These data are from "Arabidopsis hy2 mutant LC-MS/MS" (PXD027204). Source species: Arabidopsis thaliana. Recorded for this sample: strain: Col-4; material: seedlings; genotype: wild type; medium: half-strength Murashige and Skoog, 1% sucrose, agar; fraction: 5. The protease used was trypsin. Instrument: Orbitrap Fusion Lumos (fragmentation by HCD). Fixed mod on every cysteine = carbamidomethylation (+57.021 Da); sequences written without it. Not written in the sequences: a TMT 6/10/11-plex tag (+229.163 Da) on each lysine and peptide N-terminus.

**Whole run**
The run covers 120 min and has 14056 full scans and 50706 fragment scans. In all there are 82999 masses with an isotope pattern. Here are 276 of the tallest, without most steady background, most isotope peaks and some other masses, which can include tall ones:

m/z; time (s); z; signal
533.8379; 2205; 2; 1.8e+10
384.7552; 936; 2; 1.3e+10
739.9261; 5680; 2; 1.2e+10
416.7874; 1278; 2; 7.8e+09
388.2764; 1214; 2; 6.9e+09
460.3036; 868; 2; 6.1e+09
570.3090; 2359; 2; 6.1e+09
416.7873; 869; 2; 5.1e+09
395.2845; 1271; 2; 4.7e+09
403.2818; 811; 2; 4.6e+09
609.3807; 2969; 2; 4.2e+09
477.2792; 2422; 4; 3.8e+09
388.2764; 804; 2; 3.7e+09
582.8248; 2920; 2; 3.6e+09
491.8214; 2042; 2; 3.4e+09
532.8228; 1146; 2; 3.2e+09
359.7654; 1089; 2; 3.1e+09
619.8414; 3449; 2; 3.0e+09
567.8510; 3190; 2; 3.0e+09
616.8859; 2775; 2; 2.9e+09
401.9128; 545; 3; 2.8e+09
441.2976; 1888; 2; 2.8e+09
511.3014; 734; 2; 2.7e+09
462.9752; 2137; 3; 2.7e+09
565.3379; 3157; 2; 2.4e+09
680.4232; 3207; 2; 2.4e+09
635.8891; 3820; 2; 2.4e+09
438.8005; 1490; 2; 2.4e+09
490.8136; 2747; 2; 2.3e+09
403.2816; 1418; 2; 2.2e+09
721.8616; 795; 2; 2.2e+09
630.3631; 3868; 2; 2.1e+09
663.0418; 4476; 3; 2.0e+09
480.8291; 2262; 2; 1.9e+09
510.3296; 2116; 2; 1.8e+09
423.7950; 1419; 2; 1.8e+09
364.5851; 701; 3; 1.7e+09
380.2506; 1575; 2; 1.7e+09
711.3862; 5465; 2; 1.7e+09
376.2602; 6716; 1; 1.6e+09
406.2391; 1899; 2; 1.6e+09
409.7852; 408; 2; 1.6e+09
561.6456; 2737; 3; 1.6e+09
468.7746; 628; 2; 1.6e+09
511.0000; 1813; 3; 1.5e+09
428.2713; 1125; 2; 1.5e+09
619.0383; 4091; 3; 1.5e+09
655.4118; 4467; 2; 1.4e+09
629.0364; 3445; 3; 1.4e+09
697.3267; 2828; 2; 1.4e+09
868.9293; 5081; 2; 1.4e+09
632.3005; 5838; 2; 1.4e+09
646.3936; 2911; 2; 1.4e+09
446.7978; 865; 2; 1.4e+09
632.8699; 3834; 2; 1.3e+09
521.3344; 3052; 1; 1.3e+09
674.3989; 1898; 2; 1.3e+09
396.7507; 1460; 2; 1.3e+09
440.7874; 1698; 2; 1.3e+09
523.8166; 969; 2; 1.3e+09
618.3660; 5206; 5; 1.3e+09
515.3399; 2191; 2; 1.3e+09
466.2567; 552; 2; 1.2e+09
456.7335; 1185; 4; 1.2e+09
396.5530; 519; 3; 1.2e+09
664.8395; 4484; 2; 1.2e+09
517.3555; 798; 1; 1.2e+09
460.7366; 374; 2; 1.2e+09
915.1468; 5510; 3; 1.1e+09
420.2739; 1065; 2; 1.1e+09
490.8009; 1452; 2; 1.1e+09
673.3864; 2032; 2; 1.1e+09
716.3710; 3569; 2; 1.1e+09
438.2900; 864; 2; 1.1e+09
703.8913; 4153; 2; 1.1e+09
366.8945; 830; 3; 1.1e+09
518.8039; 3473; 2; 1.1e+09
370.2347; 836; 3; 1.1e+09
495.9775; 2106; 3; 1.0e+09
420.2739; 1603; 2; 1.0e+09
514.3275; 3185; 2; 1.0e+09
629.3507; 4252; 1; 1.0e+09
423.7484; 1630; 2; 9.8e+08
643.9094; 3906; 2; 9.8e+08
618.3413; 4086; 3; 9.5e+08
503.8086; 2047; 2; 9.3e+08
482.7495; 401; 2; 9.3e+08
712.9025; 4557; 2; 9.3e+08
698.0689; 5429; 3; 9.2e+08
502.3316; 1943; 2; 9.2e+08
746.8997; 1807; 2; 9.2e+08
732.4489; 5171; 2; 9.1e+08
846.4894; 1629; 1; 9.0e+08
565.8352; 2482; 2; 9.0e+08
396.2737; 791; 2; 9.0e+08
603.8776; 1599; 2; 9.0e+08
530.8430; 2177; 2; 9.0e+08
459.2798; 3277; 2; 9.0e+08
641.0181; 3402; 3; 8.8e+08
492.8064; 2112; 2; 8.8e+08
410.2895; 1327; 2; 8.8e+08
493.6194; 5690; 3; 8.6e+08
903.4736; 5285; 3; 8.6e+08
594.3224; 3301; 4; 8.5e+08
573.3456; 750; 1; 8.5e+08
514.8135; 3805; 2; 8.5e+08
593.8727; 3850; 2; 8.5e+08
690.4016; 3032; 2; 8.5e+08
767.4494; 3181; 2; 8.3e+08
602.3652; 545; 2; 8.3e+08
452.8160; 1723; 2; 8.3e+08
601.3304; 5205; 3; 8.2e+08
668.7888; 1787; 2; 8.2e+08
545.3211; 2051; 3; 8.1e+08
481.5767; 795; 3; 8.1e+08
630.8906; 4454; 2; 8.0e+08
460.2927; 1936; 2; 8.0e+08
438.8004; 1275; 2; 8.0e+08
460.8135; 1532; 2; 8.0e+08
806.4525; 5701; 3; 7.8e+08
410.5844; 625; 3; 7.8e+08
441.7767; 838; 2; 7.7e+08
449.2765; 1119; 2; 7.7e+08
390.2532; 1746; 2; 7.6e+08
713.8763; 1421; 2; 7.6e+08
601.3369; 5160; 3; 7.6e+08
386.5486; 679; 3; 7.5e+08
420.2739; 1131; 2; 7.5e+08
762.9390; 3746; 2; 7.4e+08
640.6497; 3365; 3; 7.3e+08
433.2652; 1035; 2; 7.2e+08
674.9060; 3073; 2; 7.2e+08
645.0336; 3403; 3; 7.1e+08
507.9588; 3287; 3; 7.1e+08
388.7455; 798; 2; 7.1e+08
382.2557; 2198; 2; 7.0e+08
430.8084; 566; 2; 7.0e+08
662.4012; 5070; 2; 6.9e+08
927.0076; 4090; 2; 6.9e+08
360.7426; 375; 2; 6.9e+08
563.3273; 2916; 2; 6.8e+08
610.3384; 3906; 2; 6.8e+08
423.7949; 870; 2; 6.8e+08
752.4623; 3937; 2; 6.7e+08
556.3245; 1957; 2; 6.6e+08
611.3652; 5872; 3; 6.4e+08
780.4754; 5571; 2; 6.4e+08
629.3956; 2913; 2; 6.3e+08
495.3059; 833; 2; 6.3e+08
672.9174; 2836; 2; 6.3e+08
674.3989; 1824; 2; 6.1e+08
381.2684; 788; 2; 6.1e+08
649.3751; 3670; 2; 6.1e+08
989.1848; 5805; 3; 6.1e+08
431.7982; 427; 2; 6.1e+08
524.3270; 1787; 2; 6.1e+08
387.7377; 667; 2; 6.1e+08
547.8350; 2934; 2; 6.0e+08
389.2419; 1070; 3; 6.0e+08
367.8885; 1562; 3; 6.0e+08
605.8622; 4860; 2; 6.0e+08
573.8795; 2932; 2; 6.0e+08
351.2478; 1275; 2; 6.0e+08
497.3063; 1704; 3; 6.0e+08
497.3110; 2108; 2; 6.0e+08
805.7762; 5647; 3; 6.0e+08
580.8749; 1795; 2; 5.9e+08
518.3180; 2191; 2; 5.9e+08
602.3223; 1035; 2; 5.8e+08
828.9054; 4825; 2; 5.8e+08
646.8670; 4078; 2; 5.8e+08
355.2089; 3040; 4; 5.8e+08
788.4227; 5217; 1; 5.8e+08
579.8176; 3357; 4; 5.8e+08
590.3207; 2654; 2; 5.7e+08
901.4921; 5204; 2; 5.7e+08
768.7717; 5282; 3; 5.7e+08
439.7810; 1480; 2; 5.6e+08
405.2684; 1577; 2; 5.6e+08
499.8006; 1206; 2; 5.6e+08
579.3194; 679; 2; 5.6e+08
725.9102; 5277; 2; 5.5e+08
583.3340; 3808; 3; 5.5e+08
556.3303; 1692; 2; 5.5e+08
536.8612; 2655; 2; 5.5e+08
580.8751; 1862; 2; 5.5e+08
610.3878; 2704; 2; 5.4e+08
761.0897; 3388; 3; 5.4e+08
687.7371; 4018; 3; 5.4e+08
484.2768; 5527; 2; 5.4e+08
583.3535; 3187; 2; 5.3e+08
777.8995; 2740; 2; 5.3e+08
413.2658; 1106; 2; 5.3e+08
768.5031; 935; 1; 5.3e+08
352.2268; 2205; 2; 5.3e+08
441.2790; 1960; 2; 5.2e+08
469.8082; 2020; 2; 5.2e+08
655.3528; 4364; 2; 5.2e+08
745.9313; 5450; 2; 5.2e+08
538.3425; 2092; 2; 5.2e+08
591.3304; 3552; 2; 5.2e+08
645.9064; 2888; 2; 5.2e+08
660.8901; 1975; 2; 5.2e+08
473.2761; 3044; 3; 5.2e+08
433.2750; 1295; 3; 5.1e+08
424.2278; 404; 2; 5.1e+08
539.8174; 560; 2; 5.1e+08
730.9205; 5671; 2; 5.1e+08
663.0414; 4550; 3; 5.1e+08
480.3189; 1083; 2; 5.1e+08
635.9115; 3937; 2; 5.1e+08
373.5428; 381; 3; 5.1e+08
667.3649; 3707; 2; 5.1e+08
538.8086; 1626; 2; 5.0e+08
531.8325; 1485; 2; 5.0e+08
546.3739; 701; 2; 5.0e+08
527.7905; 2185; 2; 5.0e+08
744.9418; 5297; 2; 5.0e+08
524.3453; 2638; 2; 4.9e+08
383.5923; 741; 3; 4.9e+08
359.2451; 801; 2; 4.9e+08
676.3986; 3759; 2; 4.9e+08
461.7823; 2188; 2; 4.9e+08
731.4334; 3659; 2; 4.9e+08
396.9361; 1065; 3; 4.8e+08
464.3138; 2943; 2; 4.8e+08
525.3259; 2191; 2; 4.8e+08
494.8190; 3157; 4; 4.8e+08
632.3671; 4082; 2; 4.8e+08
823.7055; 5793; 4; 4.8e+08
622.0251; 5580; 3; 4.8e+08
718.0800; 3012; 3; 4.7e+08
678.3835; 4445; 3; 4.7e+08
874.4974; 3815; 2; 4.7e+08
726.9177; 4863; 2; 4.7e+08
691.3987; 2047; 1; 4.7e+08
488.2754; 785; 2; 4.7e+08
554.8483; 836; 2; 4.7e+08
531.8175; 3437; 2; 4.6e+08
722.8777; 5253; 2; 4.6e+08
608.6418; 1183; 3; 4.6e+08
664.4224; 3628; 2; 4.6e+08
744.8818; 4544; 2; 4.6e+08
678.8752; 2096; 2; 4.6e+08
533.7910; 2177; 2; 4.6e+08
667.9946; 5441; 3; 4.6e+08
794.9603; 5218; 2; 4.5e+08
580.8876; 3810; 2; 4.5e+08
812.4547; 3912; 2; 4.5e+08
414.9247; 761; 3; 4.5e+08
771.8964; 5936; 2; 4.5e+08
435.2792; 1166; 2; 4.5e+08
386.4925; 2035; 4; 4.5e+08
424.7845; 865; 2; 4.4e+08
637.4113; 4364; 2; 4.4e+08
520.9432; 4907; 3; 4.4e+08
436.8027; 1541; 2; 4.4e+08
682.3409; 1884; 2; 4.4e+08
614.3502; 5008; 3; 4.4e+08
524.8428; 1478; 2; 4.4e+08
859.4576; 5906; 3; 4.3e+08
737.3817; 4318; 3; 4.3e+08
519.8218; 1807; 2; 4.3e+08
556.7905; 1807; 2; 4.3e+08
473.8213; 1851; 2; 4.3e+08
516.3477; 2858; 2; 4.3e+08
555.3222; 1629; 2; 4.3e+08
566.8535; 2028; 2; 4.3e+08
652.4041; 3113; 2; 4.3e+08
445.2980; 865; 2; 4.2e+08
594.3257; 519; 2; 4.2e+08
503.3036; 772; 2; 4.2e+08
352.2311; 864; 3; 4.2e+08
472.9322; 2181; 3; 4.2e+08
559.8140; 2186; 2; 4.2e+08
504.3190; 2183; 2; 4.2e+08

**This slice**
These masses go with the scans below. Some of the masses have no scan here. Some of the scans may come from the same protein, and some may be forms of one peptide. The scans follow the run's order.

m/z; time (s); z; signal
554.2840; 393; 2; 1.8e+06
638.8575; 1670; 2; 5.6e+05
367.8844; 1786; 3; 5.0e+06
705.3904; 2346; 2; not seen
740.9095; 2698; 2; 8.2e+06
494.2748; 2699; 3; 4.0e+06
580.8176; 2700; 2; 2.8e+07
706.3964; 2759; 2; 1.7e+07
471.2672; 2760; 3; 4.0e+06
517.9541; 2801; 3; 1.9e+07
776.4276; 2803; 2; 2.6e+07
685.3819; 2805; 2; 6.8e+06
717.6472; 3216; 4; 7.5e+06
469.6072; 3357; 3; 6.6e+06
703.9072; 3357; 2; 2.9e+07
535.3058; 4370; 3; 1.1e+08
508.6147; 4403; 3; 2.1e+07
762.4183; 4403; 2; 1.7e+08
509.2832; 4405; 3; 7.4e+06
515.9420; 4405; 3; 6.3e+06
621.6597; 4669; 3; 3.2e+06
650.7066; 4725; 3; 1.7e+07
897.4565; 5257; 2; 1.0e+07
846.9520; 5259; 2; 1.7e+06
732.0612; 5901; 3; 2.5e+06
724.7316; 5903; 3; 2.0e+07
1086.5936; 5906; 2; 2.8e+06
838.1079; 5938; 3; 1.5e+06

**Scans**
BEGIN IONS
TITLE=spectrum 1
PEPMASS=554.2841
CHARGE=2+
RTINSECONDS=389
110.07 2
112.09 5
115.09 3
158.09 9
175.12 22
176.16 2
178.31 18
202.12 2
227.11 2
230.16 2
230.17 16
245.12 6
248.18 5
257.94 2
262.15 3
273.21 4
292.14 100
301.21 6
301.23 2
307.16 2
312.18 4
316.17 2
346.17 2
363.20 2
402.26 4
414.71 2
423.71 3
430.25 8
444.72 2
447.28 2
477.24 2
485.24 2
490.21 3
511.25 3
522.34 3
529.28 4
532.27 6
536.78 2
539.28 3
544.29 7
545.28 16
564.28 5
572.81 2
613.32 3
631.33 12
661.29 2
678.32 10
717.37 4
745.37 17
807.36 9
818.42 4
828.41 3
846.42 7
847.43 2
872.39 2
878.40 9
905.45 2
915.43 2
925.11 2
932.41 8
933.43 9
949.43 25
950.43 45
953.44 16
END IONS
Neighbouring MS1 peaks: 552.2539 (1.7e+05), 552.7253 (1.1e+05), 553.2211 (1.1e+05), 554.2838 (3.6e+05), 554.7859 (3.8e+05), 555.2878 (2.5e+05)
Ions assigned: 175.12 = y1, 262.15 = y2, 363.20 = y3, 477.24 = y4, 564.28 = y5, 678.32 = y6, 807.36 = y7, 301.21 = b1, 430.25 = b2, 544.29 = b3, 631.33 = b4, 745.37 = b5, 846.42 = b6, 158.09 = y1-NH3, 245.12 = y2-NH3, 346.17 = y3-NH3, 661.29 = y6-NH3, 613.32 = b4-H2O, 828.41 = b6-H2O, 915.43 = b7-H2O, 273.21 = a1, 402.26 = a2, 717.37 = a5, 818.42 = a6, 545.28 = parent-H2O++, 112.09 = imm(R-NH3), 230.17 = tag ion
Call: AENSNTSR (99%)
Source protein: Asparagine--tRNA ligase, chloroplastic/mitochondrial (SYNO, O48593)

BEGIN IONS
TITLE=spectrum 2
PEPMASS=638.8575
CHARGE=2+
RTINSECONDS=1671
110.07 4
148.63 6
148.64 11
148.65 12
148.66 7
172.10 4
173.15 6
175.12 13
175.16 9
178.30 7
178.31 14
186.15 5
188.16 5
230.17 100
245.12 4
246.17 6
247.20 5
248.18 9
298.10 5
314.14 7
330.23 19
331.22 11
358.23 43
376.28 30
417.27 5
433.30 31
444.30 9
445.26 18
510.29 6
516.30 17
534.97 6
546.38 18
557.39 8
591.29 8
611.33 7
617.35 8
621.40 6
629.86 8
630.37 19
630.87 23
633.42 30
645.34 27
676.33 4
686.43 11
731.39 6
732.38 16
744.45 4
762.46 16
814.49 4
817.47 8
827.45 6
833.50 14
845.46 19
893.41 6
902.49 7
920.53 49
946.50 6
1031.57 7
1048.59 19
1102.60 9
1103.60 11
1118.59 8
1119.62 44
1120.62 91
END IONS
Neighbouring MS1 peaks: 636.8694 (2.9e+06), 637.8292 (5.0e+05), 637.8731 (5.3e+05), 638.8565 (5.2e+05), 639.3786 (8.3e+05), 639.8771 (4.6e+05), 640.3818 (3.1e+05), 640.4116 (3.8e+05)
Ions assigned: 175.12 = y1, 591.29 = y5, 946.50 = y8, 331.22 = b1, 444.30 = b2, 557.39 = b3, 686.43 = b4, 814.49 = b5, 1102.60 = b8, 245.12 = y2-NH3, 629.86 = parent-H2O++, 230.17 = tag ion, 1103.60 = b8 iso1
Call: TILEQSNSR (90%)
Source protein: Protein TIC236, chloroplastic (TIC236, F4ISL7)
Probable co-eluting peptide: QSAESLGK, charge 2, m/z 639.38; its peaks: 376.28 = y1, 433.30 = y2, 445.26 = b2, 516.30 = b3, 546.38 = y3, 633.42 = y4, 645.34 = b4, 732.38 = b5, 762.46 = y5, 833.50 = y6, 845.46 = b6, 920.53 = y7

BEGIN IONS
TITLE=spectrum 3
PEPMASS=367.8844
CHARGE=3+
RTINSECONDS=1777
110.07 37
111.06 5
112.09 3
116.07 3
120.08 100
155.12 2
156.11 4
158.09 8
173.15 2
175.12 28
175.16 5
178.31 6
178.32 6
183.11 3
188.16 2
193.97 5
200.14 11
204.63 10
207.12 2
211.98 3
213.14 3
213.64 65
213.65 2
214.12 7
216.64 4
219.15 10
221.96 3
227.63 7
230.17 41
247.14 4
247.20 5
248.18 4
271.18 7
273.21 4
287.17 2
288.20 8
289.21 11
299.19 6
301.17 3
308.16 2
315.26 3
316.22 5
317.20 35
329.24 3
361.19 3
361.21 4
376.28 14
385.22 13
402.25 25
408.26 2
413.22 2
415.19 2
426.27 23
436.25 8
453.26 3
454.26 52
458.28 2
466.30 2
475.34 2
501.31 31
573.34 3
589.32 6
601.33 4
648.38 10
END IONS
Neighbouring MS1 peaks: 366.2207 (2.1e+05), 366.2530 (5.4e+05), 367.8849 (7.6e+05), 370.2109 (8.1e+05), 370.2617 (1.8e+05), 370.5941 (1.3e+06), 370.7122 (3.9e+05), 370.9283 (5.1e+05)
Ions assigned: 175.12 = y1, 288.20 = y2, 402.25 = y3, 501.31 = y4, 648.38 = y5, 317.20 = b1, 454.26 = b2, 227.63 = b2++, 601.33 = b3, 301.17 = b3++, 158.09 = y1-NH3, 271.18 = y2-NH3, 385.22 = y3-NH3, 436.25 = b2-H2O, 289.21 = a1, 426.27 = a2, 573.34 = a3, 214.12 = int(VN), 219.15 = int(FV-CO), 247.14 = int(FV), 361.19 = int(FVN), 110.07 = imm(H), 112.09 = imm(R-NH3), 120.08 = imm(F), 230.17 = tag ion
Call: SHFVNLR (99%)
Source protein: Disease resistance family protein / LRR family protein (At2g34930, O64757)

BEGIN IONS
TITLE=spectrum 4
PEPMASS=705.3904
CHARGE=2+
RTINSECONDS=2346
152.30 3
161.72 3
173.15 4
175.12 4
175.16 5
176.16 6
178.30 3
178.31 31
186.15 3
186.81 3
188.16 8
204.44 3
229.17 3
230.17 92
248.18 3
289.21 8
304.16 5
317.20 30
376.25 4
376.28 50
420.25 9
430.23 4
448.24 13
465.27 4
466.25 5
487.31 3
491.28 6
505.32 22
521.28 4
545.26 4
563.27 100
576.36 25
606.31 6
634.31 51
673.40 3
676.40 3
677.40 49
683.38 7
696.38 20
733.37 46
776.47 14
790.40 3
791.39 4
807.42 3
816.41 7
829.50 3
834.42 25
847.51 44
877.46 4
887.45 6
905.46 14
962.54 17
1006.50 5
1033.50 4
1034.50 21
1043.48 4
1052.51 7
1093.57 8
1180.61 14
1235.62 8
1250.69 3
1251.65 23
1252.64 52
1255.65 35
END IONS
Ions assigned: 376.28 = y1, 505.32 = y2, 576.36 = y3, 677.40 = y4, 776.47 = y5, 847.51 = y6, 962.54 = y7, 1093.57 = y8, 317.20 = b1, 448.24 = b2, 563.27 = b3, 634.31 = b4, 733.37 = b5, 834.42 = b6, 905.46 = b7, 1034.50 = b8, 487.31 = y2-H2O, 829.50 = y6-H2O, 430.23 = b2-H2O, 545.26 = b3-H2O, 816.41 = b6-H2O, 887.45 = b7-H2O, 289.21 = a1, 420.25 = a2, 606.31 = a4, 877.46 = a7, 1006.50 = a8, 696.38 = parent-H2O++, 230.17 = tag ion
Call: SMDAVTAEK (99%)
Source protein: Diaminopimelate epimerase, chloroplastic (DAPF, Q9LFG2)

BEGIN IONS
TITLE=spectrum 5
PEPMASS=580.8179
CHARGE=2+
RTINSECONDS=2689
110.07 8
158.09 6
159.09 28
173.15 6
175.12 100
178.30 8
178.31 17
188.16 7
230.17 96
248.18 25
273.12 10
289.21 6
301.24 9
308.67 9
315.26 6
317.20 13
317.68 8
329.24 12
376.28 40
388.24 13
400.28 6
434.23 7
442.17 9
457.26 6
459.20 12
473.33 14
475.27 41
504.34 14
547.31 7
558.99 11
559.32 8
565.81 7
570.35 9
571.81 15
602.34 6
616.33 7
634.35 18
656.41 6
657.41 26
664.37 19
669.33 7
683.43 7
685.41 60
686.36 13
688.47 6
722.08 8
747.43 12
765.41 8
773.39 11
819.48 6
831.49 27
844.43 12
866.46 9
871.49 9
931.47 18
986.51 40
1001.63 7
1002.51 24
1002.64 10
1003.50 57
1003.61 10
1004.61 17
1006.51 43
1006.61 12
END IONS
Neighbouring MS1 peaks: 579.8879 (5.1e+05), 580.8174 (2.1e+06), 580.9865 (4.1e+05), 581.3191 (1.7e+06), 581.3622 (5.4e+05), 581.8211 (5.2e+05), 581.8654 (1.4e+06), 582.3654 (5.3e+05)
Ions assigned: 175.12 = y1, 686.36 = y5, 773.39 = y6, 844.43 = y7, 317.20 = b1, 388.24 = b2, 475.27 = b3, 685.41 = b5, 871.49 = b6, 986.51 = b7, 158.09 = y1-NH3, 273.12 = y2-NH3, 459.20 = y3-NH3, 669.33 = y5-NH3, 457.26 = b3-H2O, 289.21 = a1, 657.41 = a5, 571.81 = parent-H2O++, 159.09 = imm(W), 230.17 = tag ion
Call: SASPIWDR (99%)
Source protein: Long chain acyl-CoA synthetase 6, peroxisomal (LACS6, Q8LPS1)

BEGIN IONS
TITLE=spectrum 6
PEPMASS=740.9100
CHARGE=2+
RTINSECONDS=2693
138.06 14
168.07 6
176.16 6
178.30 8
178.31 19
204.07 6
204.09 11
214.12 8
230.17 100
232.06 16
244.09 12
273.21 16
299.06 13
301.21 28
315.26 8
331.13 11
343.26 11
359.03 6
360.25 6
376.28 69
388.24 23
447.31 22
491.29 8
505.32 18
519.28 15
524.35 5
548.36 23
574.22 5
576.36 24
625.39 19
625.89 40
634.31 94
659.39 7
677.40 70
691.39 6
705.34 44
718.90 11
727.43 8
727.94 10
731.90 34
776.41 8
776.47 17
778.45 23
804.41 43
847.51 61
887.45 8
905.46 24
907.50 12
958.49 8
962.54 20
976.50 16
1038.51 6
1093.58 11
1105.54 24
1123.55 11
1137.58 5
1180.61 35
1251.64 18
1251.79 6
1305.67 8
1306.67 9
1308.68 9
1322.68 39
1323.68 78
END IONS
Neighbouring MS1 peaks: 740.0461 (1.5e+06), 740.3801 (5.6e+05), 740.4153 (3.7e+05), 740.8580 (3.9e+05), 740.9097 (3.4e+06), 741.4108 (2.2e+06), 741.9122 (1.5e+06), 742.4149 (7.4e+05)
Compared with scan 4, the neutral mass is about 71.04 Da heavier. Shared peaks include scan 4's y1, y2, y3, y4, y5, y6, y7 and y8. Shifted by that mass: that scan's b1 to 388.24 (b2 here), b2 to 519.28 (b3 here), b3 to 634.31 (b4 here), b4 to 705.34 (b5 here), b5 to 804.41 (b6 here).
Ions assigned: 376.28 = y1, 505.32 = y2, 576.36 = y3, 677.40 = y4, 776.47 = y5, 847.51 = y6, 962.54 = y7, 1093.58 = y8, 1180.61 = y9, 301.21 = b1, 388.24 = b2, 519.28 = b3, 634.31 = b4, 705.34 = b5, 804.41 = b6, 905.46 = b7, 976.50 = b8, 1105.54 = b9, 659.39 = y4-H2O, 887.45 = b7-H2O, 958.49 = b8-H2O, 273.21 = a1, 360.25 = a2, 491.29 = a3, 776.41 = a6, 731.90 = parent-H2O++, 230.17 = tag ion
Call: ASMDAVTAEK (99%)
Source protein: Diaminopimelate epimerase, chloroplastic (DAPF, Q9LFG2)

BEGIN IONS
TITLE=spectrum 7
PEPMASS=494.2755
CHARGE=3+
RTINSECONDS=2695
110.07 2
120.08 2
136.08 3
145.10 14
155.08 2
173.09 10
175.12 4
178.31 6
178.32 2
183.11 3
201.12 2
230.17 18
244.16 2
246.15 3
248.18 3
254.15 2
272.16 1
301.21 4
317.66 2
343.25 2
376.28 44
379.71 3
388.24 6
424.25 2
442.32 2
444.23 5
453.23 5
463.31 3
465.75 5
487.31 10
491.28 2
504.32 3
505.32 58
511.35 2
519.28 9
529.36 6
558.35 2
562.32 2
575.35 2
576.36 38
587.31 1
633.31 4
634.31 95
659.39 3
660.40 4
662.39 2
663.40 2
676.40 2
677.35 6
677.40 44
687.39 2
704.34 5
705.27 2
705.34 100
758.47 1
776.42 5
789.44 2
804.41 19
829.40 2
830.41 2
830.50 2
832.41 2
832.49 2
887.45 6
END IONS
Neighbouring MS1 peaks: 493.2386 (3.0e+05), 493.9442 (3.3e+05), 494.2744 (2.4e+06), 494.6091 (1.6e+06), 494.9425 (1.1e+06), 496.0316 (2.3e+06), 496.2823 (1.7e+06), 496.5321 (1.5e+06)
Same neutral mass as scan 6, at another charge and at about the same time. Shared peaks include that scan's b3, b4, b5, b6, y1, y2, y3 and y4.
Ions assigned: 376.28 = y1, 505.32 = y2, 576.36 = y3, 677.40 = y4, 301.21 = b1, 388.24 = b2, 519.28 = b3, 634.31 = b4, 705.34 = b5, 804.41 = b6, 487.31 = y2-H2O, 244.16 = y2-H2O++, 558.35 = y3-H2O, 659.39 = y4-H2O, 758.47 = y5-H2O, 887.45 = b7-H2O, 491.28 = a3, 677.35 = a5, 776.42 = a6, 145.10 = int(TA-CO), 155.08 = int(TA-H2O), 173.09 = int(TA), 183.11 = int(VT-H2O), 201.12 = int(VT), 254.15 = int(AVT-H2O), 272.16 = int(AVT), 230.17 = tag ion
Call: ASMDAVTAEK (99%)
Source protein: Diaminopimelate epimerase, chloroplastic (DAPF, Q9LFG2)

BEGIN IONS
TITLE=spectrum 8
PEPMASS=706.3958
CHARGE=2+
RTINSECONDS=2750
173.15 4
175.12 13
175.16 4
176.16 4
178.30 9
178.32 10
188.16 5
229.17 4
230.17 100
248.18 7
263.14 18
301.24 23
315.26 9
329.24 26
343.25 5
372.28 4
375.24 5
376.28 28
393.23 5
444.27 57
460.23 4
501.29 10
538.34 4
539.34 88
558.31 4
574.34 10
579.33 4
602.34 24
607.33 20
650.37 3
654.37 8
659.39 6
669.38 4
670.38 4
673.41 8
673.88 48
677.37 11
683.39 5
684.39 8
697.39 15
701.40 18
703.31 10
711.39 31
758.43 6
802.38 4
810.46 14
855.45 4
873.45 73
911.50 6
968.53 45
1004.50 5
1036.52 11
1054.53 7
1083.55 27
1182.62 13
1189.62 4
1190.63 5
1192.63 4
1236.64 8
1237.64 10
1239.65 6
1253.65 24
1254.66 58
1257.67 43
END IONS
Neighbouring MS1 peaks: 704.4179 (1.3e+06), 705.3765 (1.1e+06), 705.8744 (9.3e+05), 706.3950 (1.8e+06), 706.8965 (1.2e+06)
Ions assigned: 376.28 = y1, 539.34 = y2, 654.37 = y3, 711.39 = y4, 810.46 = y5, 911.50 = y6, 968.53 = y7, 1083.55 = y8, 329.24 = b1, 444.27 = b2, 501.29 = b3, 602.34 = b4, 701.40 = b5, 758.43 = b6, 873.45 = b7, 1036.52 = b8, 683.39 = b5-H2O, 855.45 = b7-H2O, 301.24 = a1, 574.34 = a4, 673.41 = a5, 697.39 = parent-H2O++, 230.17 = tag ion
Call: VDGTVGDYK (99%)
Source protein: Long chain acyl-CoA synthetase 6, peroxisomal (LACS6, Q8LPS1)

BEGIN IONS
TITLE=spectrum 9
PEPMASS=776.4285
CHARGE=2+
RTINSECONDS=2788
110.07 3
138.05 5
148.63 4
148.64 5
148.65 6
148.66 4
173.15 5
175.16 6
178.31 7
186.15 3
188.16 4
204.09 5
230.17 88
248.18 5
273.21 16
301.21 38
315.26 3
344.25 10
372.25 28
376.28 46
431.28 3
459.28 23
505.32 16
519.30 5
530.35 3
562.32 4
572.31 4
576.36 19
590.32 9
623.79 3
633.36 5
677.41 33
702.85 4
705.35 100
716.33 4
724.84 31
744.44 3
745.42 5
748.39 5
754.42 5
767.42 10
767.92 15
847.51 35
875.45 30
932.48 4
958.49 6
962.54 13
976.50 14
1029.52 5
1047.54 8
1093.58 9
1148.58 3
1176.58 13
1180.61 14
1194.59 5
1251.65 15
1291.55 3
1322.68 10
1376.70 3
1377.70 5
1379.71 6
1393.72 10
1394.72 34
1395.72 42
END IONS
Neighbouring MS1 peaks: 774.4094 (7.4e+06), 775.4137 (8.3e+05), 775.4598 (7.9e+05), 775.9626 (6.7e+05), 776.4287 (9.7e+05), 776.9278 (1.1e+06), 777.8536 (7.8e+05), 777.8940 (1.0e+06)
Relative to scan 6, this peptide measures about 71.04 Da heavier. The peaks in common include that scan's y1, y2, y3, y4, y6, y7, y8 and y9. Moved by the same mass: scan 6's b2 to 459.28 (b3 here), b3 to 590.32 (b4 here), b4 to 705.35 (b5 here), b6 to 875.45 (b7 here), b7 to 976.50 (b8 here).
Ions assigned: 376.28 = y1, 505.32 = y2, 576.36 = y3, 677.41 = y4, 847.51 = y6, 962.54 = y7, 1093.58 = y8, 1180.61 = y9, 1251.65 = y10, 301.21 = b1, 372.25 = b2, 459.28 = b3, 590.32 = b4, 705.35 = b5, 875.45 = b7, 976.50 = b8, 1047.54 = b9, 1176.58 = b10, 572.31 = b4-H2O, 958.49 = b8-H2O, 1029.52 = b9-H2O, 273.21 = a1, 344.25 = a2, 431.28 = a3, 562.32 = a4, 1148.58 = a10, 767.42 = parent-H2O++, 767.92 = parent-NH3++, 230.17 = tag ion
Call: AASMDAVTAEK (99%)
Source protein: Diaminopimelate epimerase, chloroplastic (DAPF, Q9LFG2)

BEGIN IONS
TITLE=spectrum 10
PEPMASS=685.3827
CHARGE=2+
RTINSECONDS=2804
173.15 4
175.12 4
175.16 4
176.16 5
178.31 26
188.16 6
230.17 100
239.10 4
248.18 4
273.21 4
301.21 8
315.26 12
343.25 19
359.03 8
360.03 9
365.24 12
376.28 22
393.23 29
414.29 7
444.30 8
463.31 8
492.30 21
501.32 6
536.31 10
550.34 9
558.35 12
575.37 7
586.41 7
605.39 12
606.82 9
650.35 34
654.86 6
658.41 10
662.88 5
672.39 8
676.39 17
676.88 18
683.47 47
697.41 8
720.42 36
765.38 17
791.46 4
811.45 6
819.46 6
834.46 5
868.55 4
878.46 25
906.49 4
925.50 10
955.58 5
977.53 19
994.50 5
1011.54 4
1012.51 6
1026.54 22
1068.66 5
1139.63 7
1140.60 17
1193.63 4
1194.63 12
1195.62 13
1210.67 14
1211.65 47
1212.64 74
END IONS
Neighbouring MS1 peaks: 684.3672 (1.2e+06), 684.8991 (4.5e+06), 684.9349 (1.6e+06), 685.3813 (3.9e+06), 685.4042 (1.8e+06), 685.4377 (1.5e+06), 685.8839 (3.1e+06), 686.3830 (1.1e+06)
Ions assigned: 376.28 = y1, 536.31 = y2, 650.35 = y3, 765.38 = y4, 878.46 = y5, 977.53 = y6, 393.23 = b1, 492.30 = b2, 605.39 = b3, 720.42 = b4, 834.46 = b5, 994.50 = b6, 365.24 = a1, 230.17 = tag ion
Call: YVLDNCK (99%)
Source protein: Asparagine--tRNA ligase, chloroplastic/mitochondrial (SYNO, O48593)
Probable co-eluting peptide: ALSGQPPLK, charge 2, m/z 684.94; its peaks: 414.29 = b2, 501.32 = b3, 558.35 = b4, 586.41 = y3, 683.47 = y4, 868.55 = y6, 955.58 = y7, 1068.66 = y8

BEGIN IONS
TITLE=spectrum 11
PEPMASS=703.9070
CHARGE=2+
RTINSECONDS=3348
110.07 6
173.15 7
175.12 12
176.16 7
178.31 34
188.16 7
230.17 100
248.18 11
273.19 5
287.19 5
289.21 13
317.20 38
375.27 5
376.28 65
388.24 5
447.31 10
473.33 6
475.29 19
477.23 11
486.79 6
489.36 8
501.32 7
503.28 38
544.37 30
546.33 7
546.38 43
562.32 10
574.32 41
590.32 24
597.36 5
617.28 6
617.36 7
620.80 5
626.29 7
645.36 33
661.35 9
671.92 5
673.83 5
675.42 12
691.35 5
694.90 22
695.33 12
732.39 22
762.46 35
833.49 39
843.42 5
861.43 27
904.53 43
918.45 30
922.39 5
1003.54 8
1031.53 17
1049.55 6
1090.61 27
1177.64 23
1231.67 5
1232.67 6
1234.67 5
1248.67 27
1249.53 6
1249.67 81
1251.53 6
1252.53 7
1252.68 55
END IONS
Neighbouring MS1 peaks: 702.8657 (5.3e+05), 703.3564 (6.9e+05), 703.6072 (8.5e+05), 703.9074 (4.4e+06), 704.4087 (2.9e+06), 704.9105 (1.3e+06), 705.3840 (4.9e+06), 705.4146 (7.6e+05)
Ions assigned: 376.28 = y1, 489.36 = y2, 546.38 = y3, 762.46 = y5, 833.49 = y6, 904.53 = y7, 1090.61 = y8, 317.20 = b1, 503.28 = b2, 574.32 = b3, 645.36 = b4, 732.39 = b5, 861.43 = b6, 918.45 = b7, 1031.53 = b8, 843.42 = b6-H2O, 289.21 = a1, 475.29 = a2, 546.33 = a3, 617.36 = a4, 1003.54 = a8, 694.90 = parent-H2O++, 230.17 = tag ion
Call: SWAASEGIK (99%)
Source protein: Long chain acyl-CoA synthetase 6, peroxisomal (LACS6, Q8LPS1)

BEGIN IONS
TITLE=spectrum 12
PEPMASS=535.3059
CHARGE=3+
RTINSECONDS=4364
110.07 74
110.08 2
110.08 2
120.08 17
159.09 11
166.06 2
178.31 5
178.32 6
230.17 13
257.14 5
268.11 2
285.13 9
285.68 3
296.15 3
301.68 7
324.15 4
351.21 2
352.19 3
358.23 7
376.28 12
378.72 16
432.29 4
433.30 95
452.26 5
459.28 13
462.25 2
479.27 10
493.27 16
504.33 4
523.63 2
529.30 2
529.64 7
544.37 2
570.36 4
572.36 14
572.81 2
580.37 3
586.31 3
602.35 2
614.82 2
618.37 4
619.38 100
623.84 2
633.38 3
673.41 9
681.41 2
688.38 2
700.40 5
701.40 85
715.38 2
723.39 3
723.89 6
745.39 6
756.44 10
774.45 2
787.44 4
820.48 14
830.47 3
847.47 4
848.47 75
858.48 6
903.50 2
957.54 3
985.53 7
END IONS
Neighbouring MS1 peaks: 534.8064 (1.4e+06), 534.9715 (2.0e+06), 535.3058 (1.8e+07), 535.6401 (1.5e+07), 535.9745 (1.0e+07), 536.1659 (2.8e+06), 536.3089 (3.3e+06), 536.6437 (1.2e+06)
Ions assigned: 376.28 = y1, 433.30 = y2, 619.38 = y3, 756.44 = y4, 378.72 = y4++, 903.50 = y5, 452.26 = y5++, 623.84 = y8++, 358.23 = b1, 459.28 = b2, 572.36 = b3, 701.40 = b4, 848.47 = b5, 985.53 = b6, 493.27 = b6++, 586.31 = b7++, 614.82 = b8++, 602.35 = y3-NH3, 301.68 = y3-NH3++, 544.37 = a3, 673.41 = a4, 820.48 = a5, 957.54 = a6, 529.30 = parent-H2O+++, 257.14 = int(FH-CO), 285.13 = int(FH), 296.15 = int(HW-CO), 324.15 = int(HW), 110.07 = imm(H), 120.08 = imm(F), 159.09 = imm(W), 230.17 = tag ion
Call: QTLEFHWGK (99%)
Source protein: Superoxide dismutase [Fe] 1, chloroplastic (FSD1, P21276)

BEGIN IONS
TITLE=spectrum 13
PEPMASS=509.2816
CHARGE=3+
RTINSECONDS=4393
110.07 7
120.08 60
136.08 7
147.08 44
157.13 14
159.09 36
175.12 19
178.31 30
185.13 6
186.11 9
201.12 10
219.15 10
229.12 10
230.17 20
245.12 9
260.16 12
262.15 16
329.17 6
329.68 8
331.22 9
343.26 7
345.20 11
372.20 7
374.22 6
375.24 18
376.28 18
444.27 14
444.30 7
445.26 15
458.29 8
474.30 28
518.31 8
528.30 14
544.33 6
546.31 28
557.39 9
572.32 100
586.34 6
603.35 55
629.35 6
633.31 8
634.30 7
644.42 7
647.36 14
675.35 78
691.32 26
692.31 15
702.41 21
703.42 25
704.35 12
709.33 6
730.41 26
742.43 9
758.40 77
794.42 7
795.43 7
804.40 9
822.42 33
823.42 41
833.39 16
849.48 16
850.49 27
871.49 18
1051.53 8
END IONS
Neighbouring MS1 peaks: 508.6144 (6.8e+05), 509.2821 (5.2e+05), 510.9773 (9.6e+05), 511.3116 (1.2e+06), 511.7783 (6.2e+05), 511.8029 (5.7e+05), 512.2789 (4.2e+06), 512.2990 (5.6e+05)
Ions assigned: 175.12 = y1, 262.15 = y2, 375.24 = y3, 474.30 = y4, 603.35 = y5, 702.41 = y6, 849.48 = y7, 331.22 = b1, 445.26 = b2, 546.31 = b3, 675.35 = b4, 822.42 = b5, 245.12 = y2-NH3, 528.30 = b3-H2O, 804.40 = b5-H2O, 518.31 = a3, 647.36 = a4, 794.42 = a5, 120.08 = imm(F), 230.17 = tag ion, 703.42 = y6 iso1, 795.43 = a5 iso1, 823.42 = b5 iso1, 850.49 = y7 iso1
Call: TNTEFVEVLSR as its M+2 isotope (99%)
Source protein: Diaminopimelate epimerase, chloroplastic (DAPF, Q9LFG2)

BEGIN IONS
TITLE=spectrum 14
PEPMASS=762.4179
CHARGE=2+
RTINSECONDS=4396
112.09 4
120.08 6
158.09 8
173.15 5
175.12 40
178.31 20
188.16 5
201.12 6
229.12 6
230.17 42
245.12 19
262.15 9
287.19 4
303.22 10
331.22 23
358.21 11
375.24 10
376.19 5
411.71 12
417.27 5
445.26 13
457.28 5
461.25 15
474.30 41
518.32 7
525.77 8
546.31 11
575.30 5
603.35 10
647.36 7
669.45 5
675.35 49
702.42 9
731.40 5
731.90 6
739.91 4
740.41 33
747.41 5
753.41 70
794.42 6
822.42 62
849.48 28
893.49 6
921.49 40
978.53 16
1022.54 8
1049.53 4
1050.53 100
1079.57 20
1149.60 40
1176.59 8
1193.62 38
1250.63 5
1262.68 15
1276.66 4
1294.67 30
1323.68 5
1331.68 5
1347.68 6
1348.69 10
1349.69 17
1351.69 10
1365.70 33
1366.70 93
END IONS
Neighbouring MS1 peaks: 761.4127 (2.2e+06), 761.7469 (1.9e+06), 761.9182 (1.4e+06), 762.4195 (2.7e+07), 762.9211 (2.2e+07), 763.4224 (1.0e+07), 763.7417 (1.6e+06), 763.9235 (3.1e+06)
Ions assigned: 175.12 = y1, 262.15 = y2, 375.24 = y3, 474.30 = y4, 603.35 = y5, 702.42 = y6, 849.48 = y7, 978.53 = y8, 1079.57 = y9, 1193.62 = y10, 331.22 = b1, 445.26 = b2, 546.31 = b3, 675.35 = b4, 822.42 = b5, 921.49 = b6, 1050.53 = b7, 1149.60 = b8, 1262.68 = b9, 158.09 = y1-NH3, 245.12 = y2-NH3, 358.21 = y3-NH3, 457.28 = y4-NH3, 1176.59 = y10-NH3, 303.22 = a1, 417.27 = a2, 518.32 = a3, 647.36 = a4, 794.42 = a5, 893.49 = a6, 1022.54 = a7, 753.41 = parent-H2O++, 201.12 = int(LS), 229.12 = int(VE), 376.19 = int(EFV), 112.09 = imm(R-NH3), 120.08 = imm(F), 230.17 = tag ion
Call: TNTEFVEVLSR (99%)
Source protein: Diaminopimelate epimerase, chloroplastic (DAPF, Q9LFG2)

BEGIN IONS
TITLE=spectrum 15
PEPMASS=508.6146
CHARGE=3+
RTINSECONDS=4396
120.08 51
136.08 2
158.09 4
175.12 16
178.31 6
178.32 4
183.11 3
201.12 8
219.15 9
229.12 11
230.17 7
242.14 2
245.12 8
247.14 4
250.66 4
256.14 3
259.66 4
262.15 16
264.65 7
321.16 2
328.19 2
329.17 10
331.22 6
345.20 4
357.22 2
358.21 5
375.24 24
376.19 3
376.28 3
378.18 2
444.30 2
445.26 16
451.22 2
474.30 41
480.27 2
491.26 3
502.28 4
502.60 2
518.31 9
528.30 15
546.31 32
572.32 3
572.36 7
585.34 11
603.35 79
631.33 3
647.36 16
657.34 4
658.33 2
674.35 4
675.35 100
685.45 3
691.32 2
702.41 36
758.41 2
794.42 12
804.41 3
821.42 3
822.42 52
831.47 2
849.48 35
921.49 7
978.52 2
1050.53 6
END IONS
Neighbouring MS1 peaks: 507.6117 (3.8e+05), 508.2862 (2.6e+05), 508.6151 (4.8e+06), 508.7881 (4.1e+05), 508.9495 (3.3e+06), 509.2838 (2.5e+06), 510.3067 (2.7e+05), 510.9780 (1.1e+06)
The same neutral mass as scan 14, in a different charge state and at about the same time. Shared peaks include scan 14's y1, y2, y3, y4, y5, y6, y7 and y8.
Ions assigned: 175.12 = y1, 262.15 = y2, 375.24 = y3, 474.30 = y4, 603.35 = y5, 702.41 = y6, 849.48 = y7, 978.52 = y8, 331.22 = b1, 445.26 = b2, 546.31 = b3, 675.35 = b4, 822.42 = b5, 921.49 = b6, 1050.53 = b7, 158.09 = y1-NH3, 245.12 = y2-NH3, 357.22 = y3-H2O, 358.21 = y3-NH3, 585.34 = y5-H2O, 831.47 = y7-H2O, 528.30 = b3-H2O, 657.34 = b4-H2O, 658.33 = b4-NH3, 804.41 = b5-H2O, 518.31 = a3, 647.36 = a4, 794.42 = a5, 183.11 = int(LS-H2O), 201.12 = int(LS), 219.15 = int(FV-CO), 229.12 = int(VE), 247.14 = int(FV), 328.19 = int(VEV), 376.19 = int(EFV), 120.08 = imm(F), 230.17 = tag ion
Call: TNTEFVEVLSR (99%)
Source protein: Diaminopimelate epimerase, chloroplastic (DAPF, Q9LFG2)

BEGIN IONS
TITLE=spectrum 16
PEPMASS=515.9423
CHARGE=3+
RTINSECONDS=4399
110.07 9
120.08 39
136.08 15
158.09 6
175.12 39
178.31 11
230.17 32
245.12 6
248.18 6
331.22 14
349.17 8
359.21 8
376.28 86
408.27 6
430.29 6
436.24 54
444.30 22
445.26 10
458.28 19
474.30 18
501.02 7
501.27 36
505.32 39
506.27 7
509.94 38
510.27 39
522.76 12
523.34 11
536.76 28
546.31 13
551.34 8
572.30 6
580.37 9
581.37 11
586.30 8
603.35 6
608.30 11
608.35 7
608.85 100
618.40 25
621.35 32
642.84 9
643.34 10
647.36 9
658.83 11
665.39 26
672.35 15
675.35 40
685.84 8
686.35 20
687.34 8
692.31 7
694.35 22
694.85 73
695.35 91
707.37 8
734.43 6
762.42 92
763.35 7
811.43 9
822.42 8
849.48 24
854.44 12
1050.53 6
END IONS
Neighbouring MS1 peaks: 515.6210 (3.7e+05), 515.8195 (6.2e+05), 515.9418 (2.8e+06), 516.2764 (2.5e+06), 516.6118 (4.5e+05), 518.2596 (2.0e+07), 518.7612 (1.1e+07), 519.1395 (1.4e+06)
Ions assigned: no ion series assigned
Call: unidentified

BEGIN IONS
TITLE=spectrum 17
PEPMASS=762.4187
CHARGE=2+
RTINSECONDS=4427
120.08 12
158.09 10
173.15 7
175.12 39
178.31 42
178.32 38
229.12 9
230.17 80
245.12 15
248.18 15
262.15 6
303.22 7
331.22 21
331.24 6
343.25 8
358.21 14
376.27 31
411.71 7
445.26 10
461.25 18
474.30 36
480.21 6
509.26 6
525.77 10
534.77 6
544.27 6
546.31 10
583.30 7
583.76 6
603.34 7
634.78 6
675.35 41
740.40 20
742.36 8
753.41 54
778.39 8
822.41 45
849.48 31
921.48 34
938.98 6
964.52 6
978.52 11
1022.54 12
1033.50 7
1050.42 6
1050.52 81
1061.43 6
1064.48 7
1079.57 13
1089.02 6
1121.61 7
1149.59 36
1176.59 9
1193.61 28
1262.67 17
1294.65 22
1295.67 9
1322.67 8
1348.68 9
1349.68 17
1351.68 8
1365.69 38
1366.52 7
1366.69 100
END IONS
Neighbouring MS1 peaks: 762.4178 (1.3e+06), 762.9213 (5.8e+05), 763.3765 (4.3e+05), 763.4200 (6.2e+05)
Same neutral mass as scan 15, at another charge. The peaks in common include scan 15's b6, b7, y1, y2, y4, y5, y7 and y8.
Ions assigned: 175.12 = y1, 262.15 = y2, 474.30 = y4, 603.34 = y5, 849.48 = y7, 978.52 = y8, 1079.57 = y9, 1193.61 = y10, 331.22 = b1, 445.26 = b2, 546.31 = b3, 675.35 = b4, 822.41 = b5, 921.48 = b6, 1050.52 = b7, 1149.59 = b8, 1262.67 = b9, 158.09 = y1-NH3, 245.12 = y2-NH3, 358.21 = y3-NH3, 1176.59 = y10-NH3, 1033.50 = b7-NH3, 303.22 = a1, 753.41 = parent-H2O++, 229.12 = int(VE), 120.08 = imm(F), 230.17 = tag ion
Call: TNTEFVEVLSR (99%)
Source protein: Diaminopimelate epimerase, chloroplastic (DAPF, Q9LFG2)

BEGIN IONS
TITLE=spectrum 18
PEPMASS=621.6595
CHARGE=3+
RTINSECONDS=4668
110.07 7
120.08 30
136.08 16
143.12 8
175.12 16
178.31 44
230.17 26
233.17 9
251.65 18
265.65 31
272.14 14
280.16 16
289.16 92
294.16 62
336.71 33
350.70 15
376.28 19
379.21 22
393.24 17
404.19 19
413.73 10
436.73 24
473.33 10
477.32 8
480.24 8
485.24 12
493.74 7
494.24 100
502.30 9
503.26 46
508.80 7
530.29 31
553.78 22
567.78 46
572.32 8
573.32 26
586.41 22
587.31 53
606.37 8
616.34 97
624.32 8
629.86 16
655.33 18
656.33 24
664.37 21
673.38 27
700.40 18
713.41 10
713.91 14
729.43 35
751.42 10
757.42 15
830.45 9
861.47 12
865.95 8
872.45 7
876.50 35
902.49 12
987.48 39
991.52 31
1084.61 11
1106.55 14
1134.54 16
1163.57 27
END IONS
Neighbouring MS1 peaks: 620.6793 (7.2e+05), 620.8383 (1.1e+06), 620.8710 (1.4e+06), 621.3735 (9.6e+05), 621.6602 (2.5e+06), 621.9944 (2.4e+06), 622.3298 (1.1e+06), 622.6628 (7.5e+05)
Ions assigned: 175.12 = y1, 289.16 = y2, 404.19 = y3, 503.26 = y4, 616.34 = y5, 729.43 = y6, 876.50 = y7, 991.52 = y8, 1106.55 = y9, 553.78 = y9++, 1163.57 = y10, 393.24 = b1, 530.29 = b2, 265.65 = b2++, 587.31 = b3, 294.16 = b3++, 700.40 = b4, 350.70 = b4++, 757.42 = b5, 379.21 = b5++, 872.45 = b6, 436.73 = b6++, 987.48 = b7, 494.24 = b7++, 1134.54 = b8, 567.78 = b8++, 624.32 = b9++, 272.14 = y2-NH3, 485.24 = b7-H2O++, 502.30 = a2, 110.07 = imm(H), 120.08 = imm(F), 136.08 = imm(Y), 230.17 = tag ion
Call: YHGLGN(+0.98)DFILVDNR (99%)
Source protein: Diaminopimelate epimerase, chloroplastic (DAPF, Q9LFG2)

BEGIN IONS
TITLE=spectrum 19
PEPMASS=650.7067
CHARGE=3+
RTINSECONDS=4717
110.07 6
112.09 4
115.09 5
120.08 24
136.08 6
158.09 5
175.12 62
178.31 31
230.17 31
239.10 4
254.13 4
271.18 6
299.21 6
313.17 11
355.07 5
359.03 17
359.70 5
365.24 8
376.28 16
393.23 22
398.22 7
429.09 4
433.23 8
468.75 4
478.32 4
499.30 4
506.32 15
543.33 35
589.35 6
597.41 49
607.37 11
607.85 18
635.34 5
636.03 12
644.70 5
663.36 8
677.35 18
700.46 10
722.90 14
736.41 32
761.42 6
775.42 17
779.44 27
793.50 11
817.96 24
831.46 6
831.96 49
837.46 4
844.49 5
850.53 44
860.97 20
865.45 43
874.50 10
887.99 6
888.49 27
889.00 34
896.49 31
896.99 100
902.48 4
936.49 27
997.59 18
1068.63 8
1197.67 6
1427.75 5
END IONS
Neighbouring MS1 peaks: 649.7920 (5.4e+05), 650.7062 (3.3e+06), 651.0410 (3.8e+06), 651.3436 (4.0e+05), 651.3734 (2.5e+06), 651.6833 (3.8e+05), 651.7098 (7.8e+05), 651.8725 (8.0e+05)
Ions assigned: 175.12 = y1, 597.41 = y5, 299.21 = y5++, 543.33 = y10++, 607.85 = y11++, 722.90 = y13++, 779.44 = y14++, 393.23 = b1, 506.32 = b2, 607.37 = b3, 736.41 = b4, 865.45 = b5, 936.49 = b6, 677.35 = b10++, 775.42 = b12++, 831.96 = b13++, 888.49 = b14++, 158.09 = y1-NH3, 271.18 = y2-NH3, 793.50 = y7-NH3, 850.53 = y8-NH3, 997.59 = y9-NH3, 499.30 = y9-NH3++, 1068.63 = y10-NH3, 1197.67 = y11-NH3, 589.35 = b3-H2O, 365.24 = a1, 478.32 = a2, 837.46 = a5, 644.70 = parent-H2O+++, 112.09 = imm(R-NH3), 120.08 = imm(F), 136.08 = imm(Y), 230.17 = tag ion, 889.00 = b14++ iso1
Call: YITEEAFGGRPVIIR (99%)
Source protein: Asparagine--tRNA ligase, chloroplastic/mitochondrial (SYNO, O48593)

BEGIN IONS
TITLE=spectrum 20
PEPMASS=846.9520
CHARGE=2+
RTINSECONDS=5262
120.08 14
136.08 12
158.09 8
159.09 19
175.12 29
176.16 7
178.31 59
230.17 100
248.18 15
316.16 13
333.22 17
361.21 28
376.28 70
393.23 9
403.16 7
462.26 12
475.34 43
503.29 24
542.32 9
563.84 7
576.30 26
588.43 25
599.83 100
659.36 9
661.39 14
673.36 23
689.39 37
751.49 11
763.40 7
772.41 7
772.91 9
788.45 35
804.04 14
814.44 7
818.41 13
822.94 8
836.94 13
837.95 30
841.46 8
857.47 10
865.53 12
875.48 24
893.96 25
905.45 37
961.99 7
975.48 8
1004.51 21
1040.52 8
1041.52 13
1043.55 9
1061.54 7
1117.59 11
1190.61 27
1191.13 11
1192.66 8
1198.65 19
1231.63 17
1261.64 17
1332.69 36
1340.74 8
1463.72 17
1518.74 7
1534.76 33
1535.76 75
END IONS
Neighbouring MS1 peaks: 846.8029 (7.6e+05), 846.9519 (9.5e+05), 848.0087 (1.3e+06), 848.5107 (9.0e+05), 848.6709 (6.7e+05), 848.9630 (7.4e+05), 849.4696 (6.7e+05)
Ions assigned: 175.12 = y1, 503.29 = y5, 818.41 = y7, 905.45 = y8, 1004.51 = y9, 1117.59 = y10, 1231.63 = y11, 1332.69 = y12, 361.21 = b1, 462.26 = b2, 576.30 = b3, 689.39 = b4, 788.45 = b5, 875.48 = b6, 1190.61 = b8, 1261.64 = b9, 158.09 = y1-NH3, 316.16 = y3-NH3, 857.47 = b6-H2O, 1043.55 = b7-H2O, 333.22 = a1, 661.39 = a4, 837.95 = parent-H2O++, 403.16 = int(SWE), 159.09 = imm(W), 230.17 = tag ion
Call: MTNLVSWEAVSAR (99%)
Source protein: Superoxide dismutase [Fe] 1, chloroplastic (FSD1, P21276)

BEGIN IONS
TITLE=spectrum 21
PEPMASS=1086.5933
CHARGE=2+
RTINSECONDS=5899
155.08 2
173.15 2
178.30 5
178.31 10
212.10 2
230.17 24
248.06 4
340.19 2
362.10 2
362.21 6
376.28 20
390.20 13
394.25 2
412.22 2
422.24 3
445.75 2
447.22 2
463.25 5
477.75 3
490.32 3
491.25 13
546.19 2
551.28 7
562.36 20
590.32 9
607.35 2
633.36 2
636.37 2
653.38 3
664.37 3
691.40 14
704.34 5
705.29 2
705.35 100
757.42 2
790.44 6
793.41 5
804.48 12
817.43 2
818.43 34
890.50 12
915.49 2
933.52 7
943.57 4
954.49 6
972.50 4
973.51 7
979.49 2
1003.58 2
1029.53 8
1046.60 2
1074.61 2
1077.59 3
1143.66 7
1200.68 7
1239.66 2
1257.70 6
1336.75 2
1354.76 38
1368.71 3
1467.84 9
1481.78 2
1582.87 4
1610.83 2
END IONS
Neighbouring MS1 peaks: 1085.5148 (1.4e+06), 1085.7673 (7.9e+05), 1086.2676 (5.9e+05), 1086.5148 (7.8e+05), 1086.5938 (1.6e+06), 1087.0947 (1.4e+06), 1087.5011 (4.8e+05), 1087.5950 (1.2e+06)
Ions assigned: 376.28 = y1, 562.36 = y2, 691.40 = y3, 804.48 = y4, 933.52 = y5, 1046.60 = y6, 1143.66 = y7, 1200.68 = y8, 1257.70 = y9, 1354.76 = y10, 1467.84 = y11, 1582.87 = y12, 390.20 = b1, 491.25 = b2, 590.32 = b3, 705.35 = b4, 818.43 = b5, 915.49 = b6, 972.50 = b7, 1029.53 = b8, 1239.66 = b10, 1368.71 = b11, 1610.83 = b13, 1336.75 = y10-H2O, 954.49 = b7-H2O, 362.21 = a1, 463.25 = a2, 790.44 = a5, 1077.59 = parent-H2O++, 155.08 = int(PG), 212.10 = int(PGG), 340.19 = int(PLE), 422.24 = int(PGGPL), 551.28 = int(PGGPLE), 230.17 = tag ion
Call: CTVDLPGGPLEIEWK (99%)
Source protein: Diaminopimelate epimerase, chloroplastic (DAPF, Q9LFG2)

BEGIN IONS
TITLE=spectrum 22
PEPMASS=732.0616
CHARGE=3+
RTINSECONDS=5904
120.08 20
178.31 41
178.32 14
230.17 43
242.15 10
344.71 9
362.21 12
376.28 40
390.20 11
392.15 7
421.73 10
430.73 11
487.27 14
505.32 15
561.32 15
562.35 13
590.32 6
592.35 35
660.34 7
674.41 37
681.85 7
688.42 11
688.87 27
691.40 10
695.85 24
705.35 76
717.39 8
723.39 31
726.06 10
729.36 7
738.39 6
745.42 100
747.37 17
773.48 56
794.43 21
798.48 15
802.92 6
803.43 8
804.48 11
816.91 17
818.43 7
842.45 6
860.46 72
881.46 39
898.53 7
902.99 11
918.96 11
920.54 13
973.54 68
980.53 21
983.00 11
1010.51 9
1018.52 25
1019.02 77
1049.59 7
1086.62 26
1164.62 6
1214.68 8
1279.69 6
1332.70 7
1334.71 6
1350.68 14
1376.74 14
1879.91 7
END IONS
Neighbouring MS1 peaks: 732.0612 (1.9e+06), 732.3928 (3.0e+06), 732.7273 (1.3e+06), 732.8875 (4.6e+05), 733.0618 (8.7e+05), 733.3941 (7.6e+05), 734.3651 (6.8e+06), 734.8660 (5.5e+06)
Compared with scan 21, this peptide measures about 21.99 Da heavier. Shared peaks include scan 21's b1, b3, b4, b5, y1, y2, y3 and y4. Shifted by that mass: scan 21's y9 to 1279.69, y10 to 1376.74.
Ions assigned: 376.28 = y1, 562.35 = y2, 691.40 = y3, 804.48 = y4, 1279.69 = y9, 1376.74 = y10, 688.87 = y10++, 745.42 = y11++, 902.99 = y14++, 390.20 = b1, 590.32 = b3, 705.35 = b4, 818.43 = b5, 362.21 = a1, 726.06 = parent-H2O+++, 230.17 = tag ion
Call: CTVDLPGGPLEIEWK, carrying a sodium ion in place of a proton (+21.982 Da) at an undetermined site (90%)
Source protein: Diaminopimelate epimerase, chloroplastic (DAPF, Q9LFG2)

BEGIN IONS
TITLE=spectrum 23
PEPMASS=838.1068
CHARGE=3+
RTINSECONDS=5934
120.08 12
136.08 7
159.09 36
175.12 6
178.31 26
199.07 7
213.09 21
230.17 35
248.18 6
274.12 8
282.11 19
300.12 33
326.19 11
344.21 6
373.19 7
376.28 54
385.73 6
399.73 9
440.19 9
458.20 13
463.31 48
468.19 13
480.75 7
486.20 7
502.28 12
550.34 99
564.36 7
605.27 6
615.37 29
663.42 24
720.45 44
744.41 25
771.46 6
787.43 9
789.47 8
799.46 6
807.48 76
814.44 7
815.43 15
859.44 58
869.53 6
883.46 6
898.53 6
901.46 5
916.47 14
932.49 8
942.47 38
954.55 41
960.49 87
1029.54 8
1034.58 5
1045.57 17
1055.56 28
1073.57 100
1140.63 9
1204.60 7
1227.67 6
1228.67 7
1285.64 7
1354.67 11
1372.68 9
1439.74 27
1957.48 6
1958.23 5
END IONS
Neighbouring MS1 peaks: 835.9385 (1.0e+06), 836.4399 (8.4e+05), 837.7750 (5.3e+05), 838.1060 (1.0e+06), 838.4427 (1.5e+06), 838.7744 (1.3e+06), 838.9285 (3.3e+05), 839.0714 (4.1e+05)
Ions assigned: 376.28 = y1, 463.31 = y2, 550.34 = y3, 663.42 = y4, 720.45 = y5, 807.48 = y6, 954.55 = y7, 1140.63 = y8, 1227.67 = y9, 1439.74 = y11, 344.21 = b1, 502.28 = b3, 615.37 = b4, 744.41 = b5, 859.44 = b6, 960.49 = b7, 1073.57 = b8, 1285.64 = b10, 1372.68 = b11, 789.47 = y6-H2O, 942.47 = b7-H2O, 1055.56 = b8-H2O, 1354.67 = b11-H2O, 932.49 = a7, 1045.57 = a8, 213.09 = int(PD), 274.12 = int(SW), 282.11 = int(PDS-H2O), 300.12 = int(PDS), 486.20 = int(PDSW), 120.08 = imm(F), 159.09 = imm(W), 230.17 = tag ion, 1228.67 = y9 iso1
Call: NTGIEDTIPDSWFSGISSK (99%)
Source protein: Disease resistance family protein / LRR family protein (At2g34930, O64757)

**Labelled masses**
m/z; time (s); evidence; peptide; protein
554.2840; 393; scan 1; AENSNTSR; SYNO
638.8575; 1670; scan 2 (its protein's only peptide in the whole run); TILEQSNSR; TIC236 (rests on one peptide)
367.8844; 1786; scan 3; SHFVNLR; Disease resistance family protein / LRR family protein (O64757)
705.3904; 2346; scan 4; SMDAVTAEK; DAPF
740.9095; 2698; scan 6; ASMDAVTAEK; DAPF
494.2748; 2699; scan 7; ASMDAVTAEK; DAPF
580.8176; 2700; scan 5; SASPIWDR; LACS6
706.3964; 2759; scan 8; VDGTVGDYK; LACS6
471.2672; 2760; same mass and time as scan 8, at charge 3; VDGTVGDYK; LACS6
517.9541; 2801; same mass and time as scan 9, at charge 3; AASMDAVTAEK; DAPF
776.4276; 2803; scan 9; AASMDAVTAEK; DAPF
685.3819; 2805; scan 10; YVLDNCK; SYNO
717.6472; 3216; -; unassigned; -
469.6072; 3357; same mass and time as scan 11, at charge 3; SWAASEGIK; LACS6
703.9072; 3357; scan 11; SWAASEGIK; LACS6
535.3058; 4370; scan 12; QTLEFHWGK; FSD1
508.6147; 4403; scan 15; TNTEFVEVLSR; DAPF
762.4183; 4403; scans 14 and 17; TNTEFVEVLSR; DAPF
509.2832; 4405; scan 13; TNTEFVEVLSR as its M+2 isotope; DAPF
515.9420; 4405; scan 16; unassigned; -
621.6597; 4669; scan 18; YHGLGN(+0.98)DFILVDNR; DAPF
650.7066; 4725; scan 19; YITEEAFGGRPVIIR; SYNO
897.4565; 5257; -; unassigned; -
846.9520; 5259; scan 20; MTNLVSWEAVSAR; FSD1
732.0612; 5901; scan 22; CTVDLPGGPLEIEWK, carrying a sodium ion in place of a proton (+21.982 Da) at an undetermined site; DAPF
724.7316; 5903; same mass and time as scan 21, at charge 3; CTVDLPGGPLEIEWK; DAPF
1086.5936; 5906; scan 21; CTVDLPGGPLEIEWK; DAPF
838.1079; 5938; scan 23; NTGIEDTIPDSWFSGISSK; Disease resistance family protein / LRR family protein (O64757)

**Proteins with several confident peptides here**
- Scans 1, 10 and 19: 3 peptides of Asparagine--tRNA ligase, chloroplastic/mitochondrial (SYNO, O48593). These scans cover residues 335-342, 376-382 and 444-458 of its 567 residues.
- Scans 3 and 23: 2 peptides of Disease resistance family protein / LRR family protein (At2g34930, O64757). These scans cover residues 440-446 and 505-523 of its 905 residues.
- Scans 4, 6, 7, 9, 13, 14, 15, 17, 18, 21 and 22: 6 peptides of Diaminopimelate epimerase, chloroplastic (DAPF, Q9LFG2). These scans cover residues 53-63, 83-96, 277-287 and 326-340 of its 362 residues.
- Scans 5, 8 and 11: 3 peptides of Long chain acyl-CoA synthetase 6, peroxisomal (LACS6, Q8LPS1). These scans cover residues 109-117, 397-404 and 603-611 of its 701 residues.
- Scans 12 and 20: 2 peptides of Superoxide dismutase [Fe] 1, chloroplastic (FSD1, P21276). These scans cover residues 30-38 and 191-203 of its 212 residues.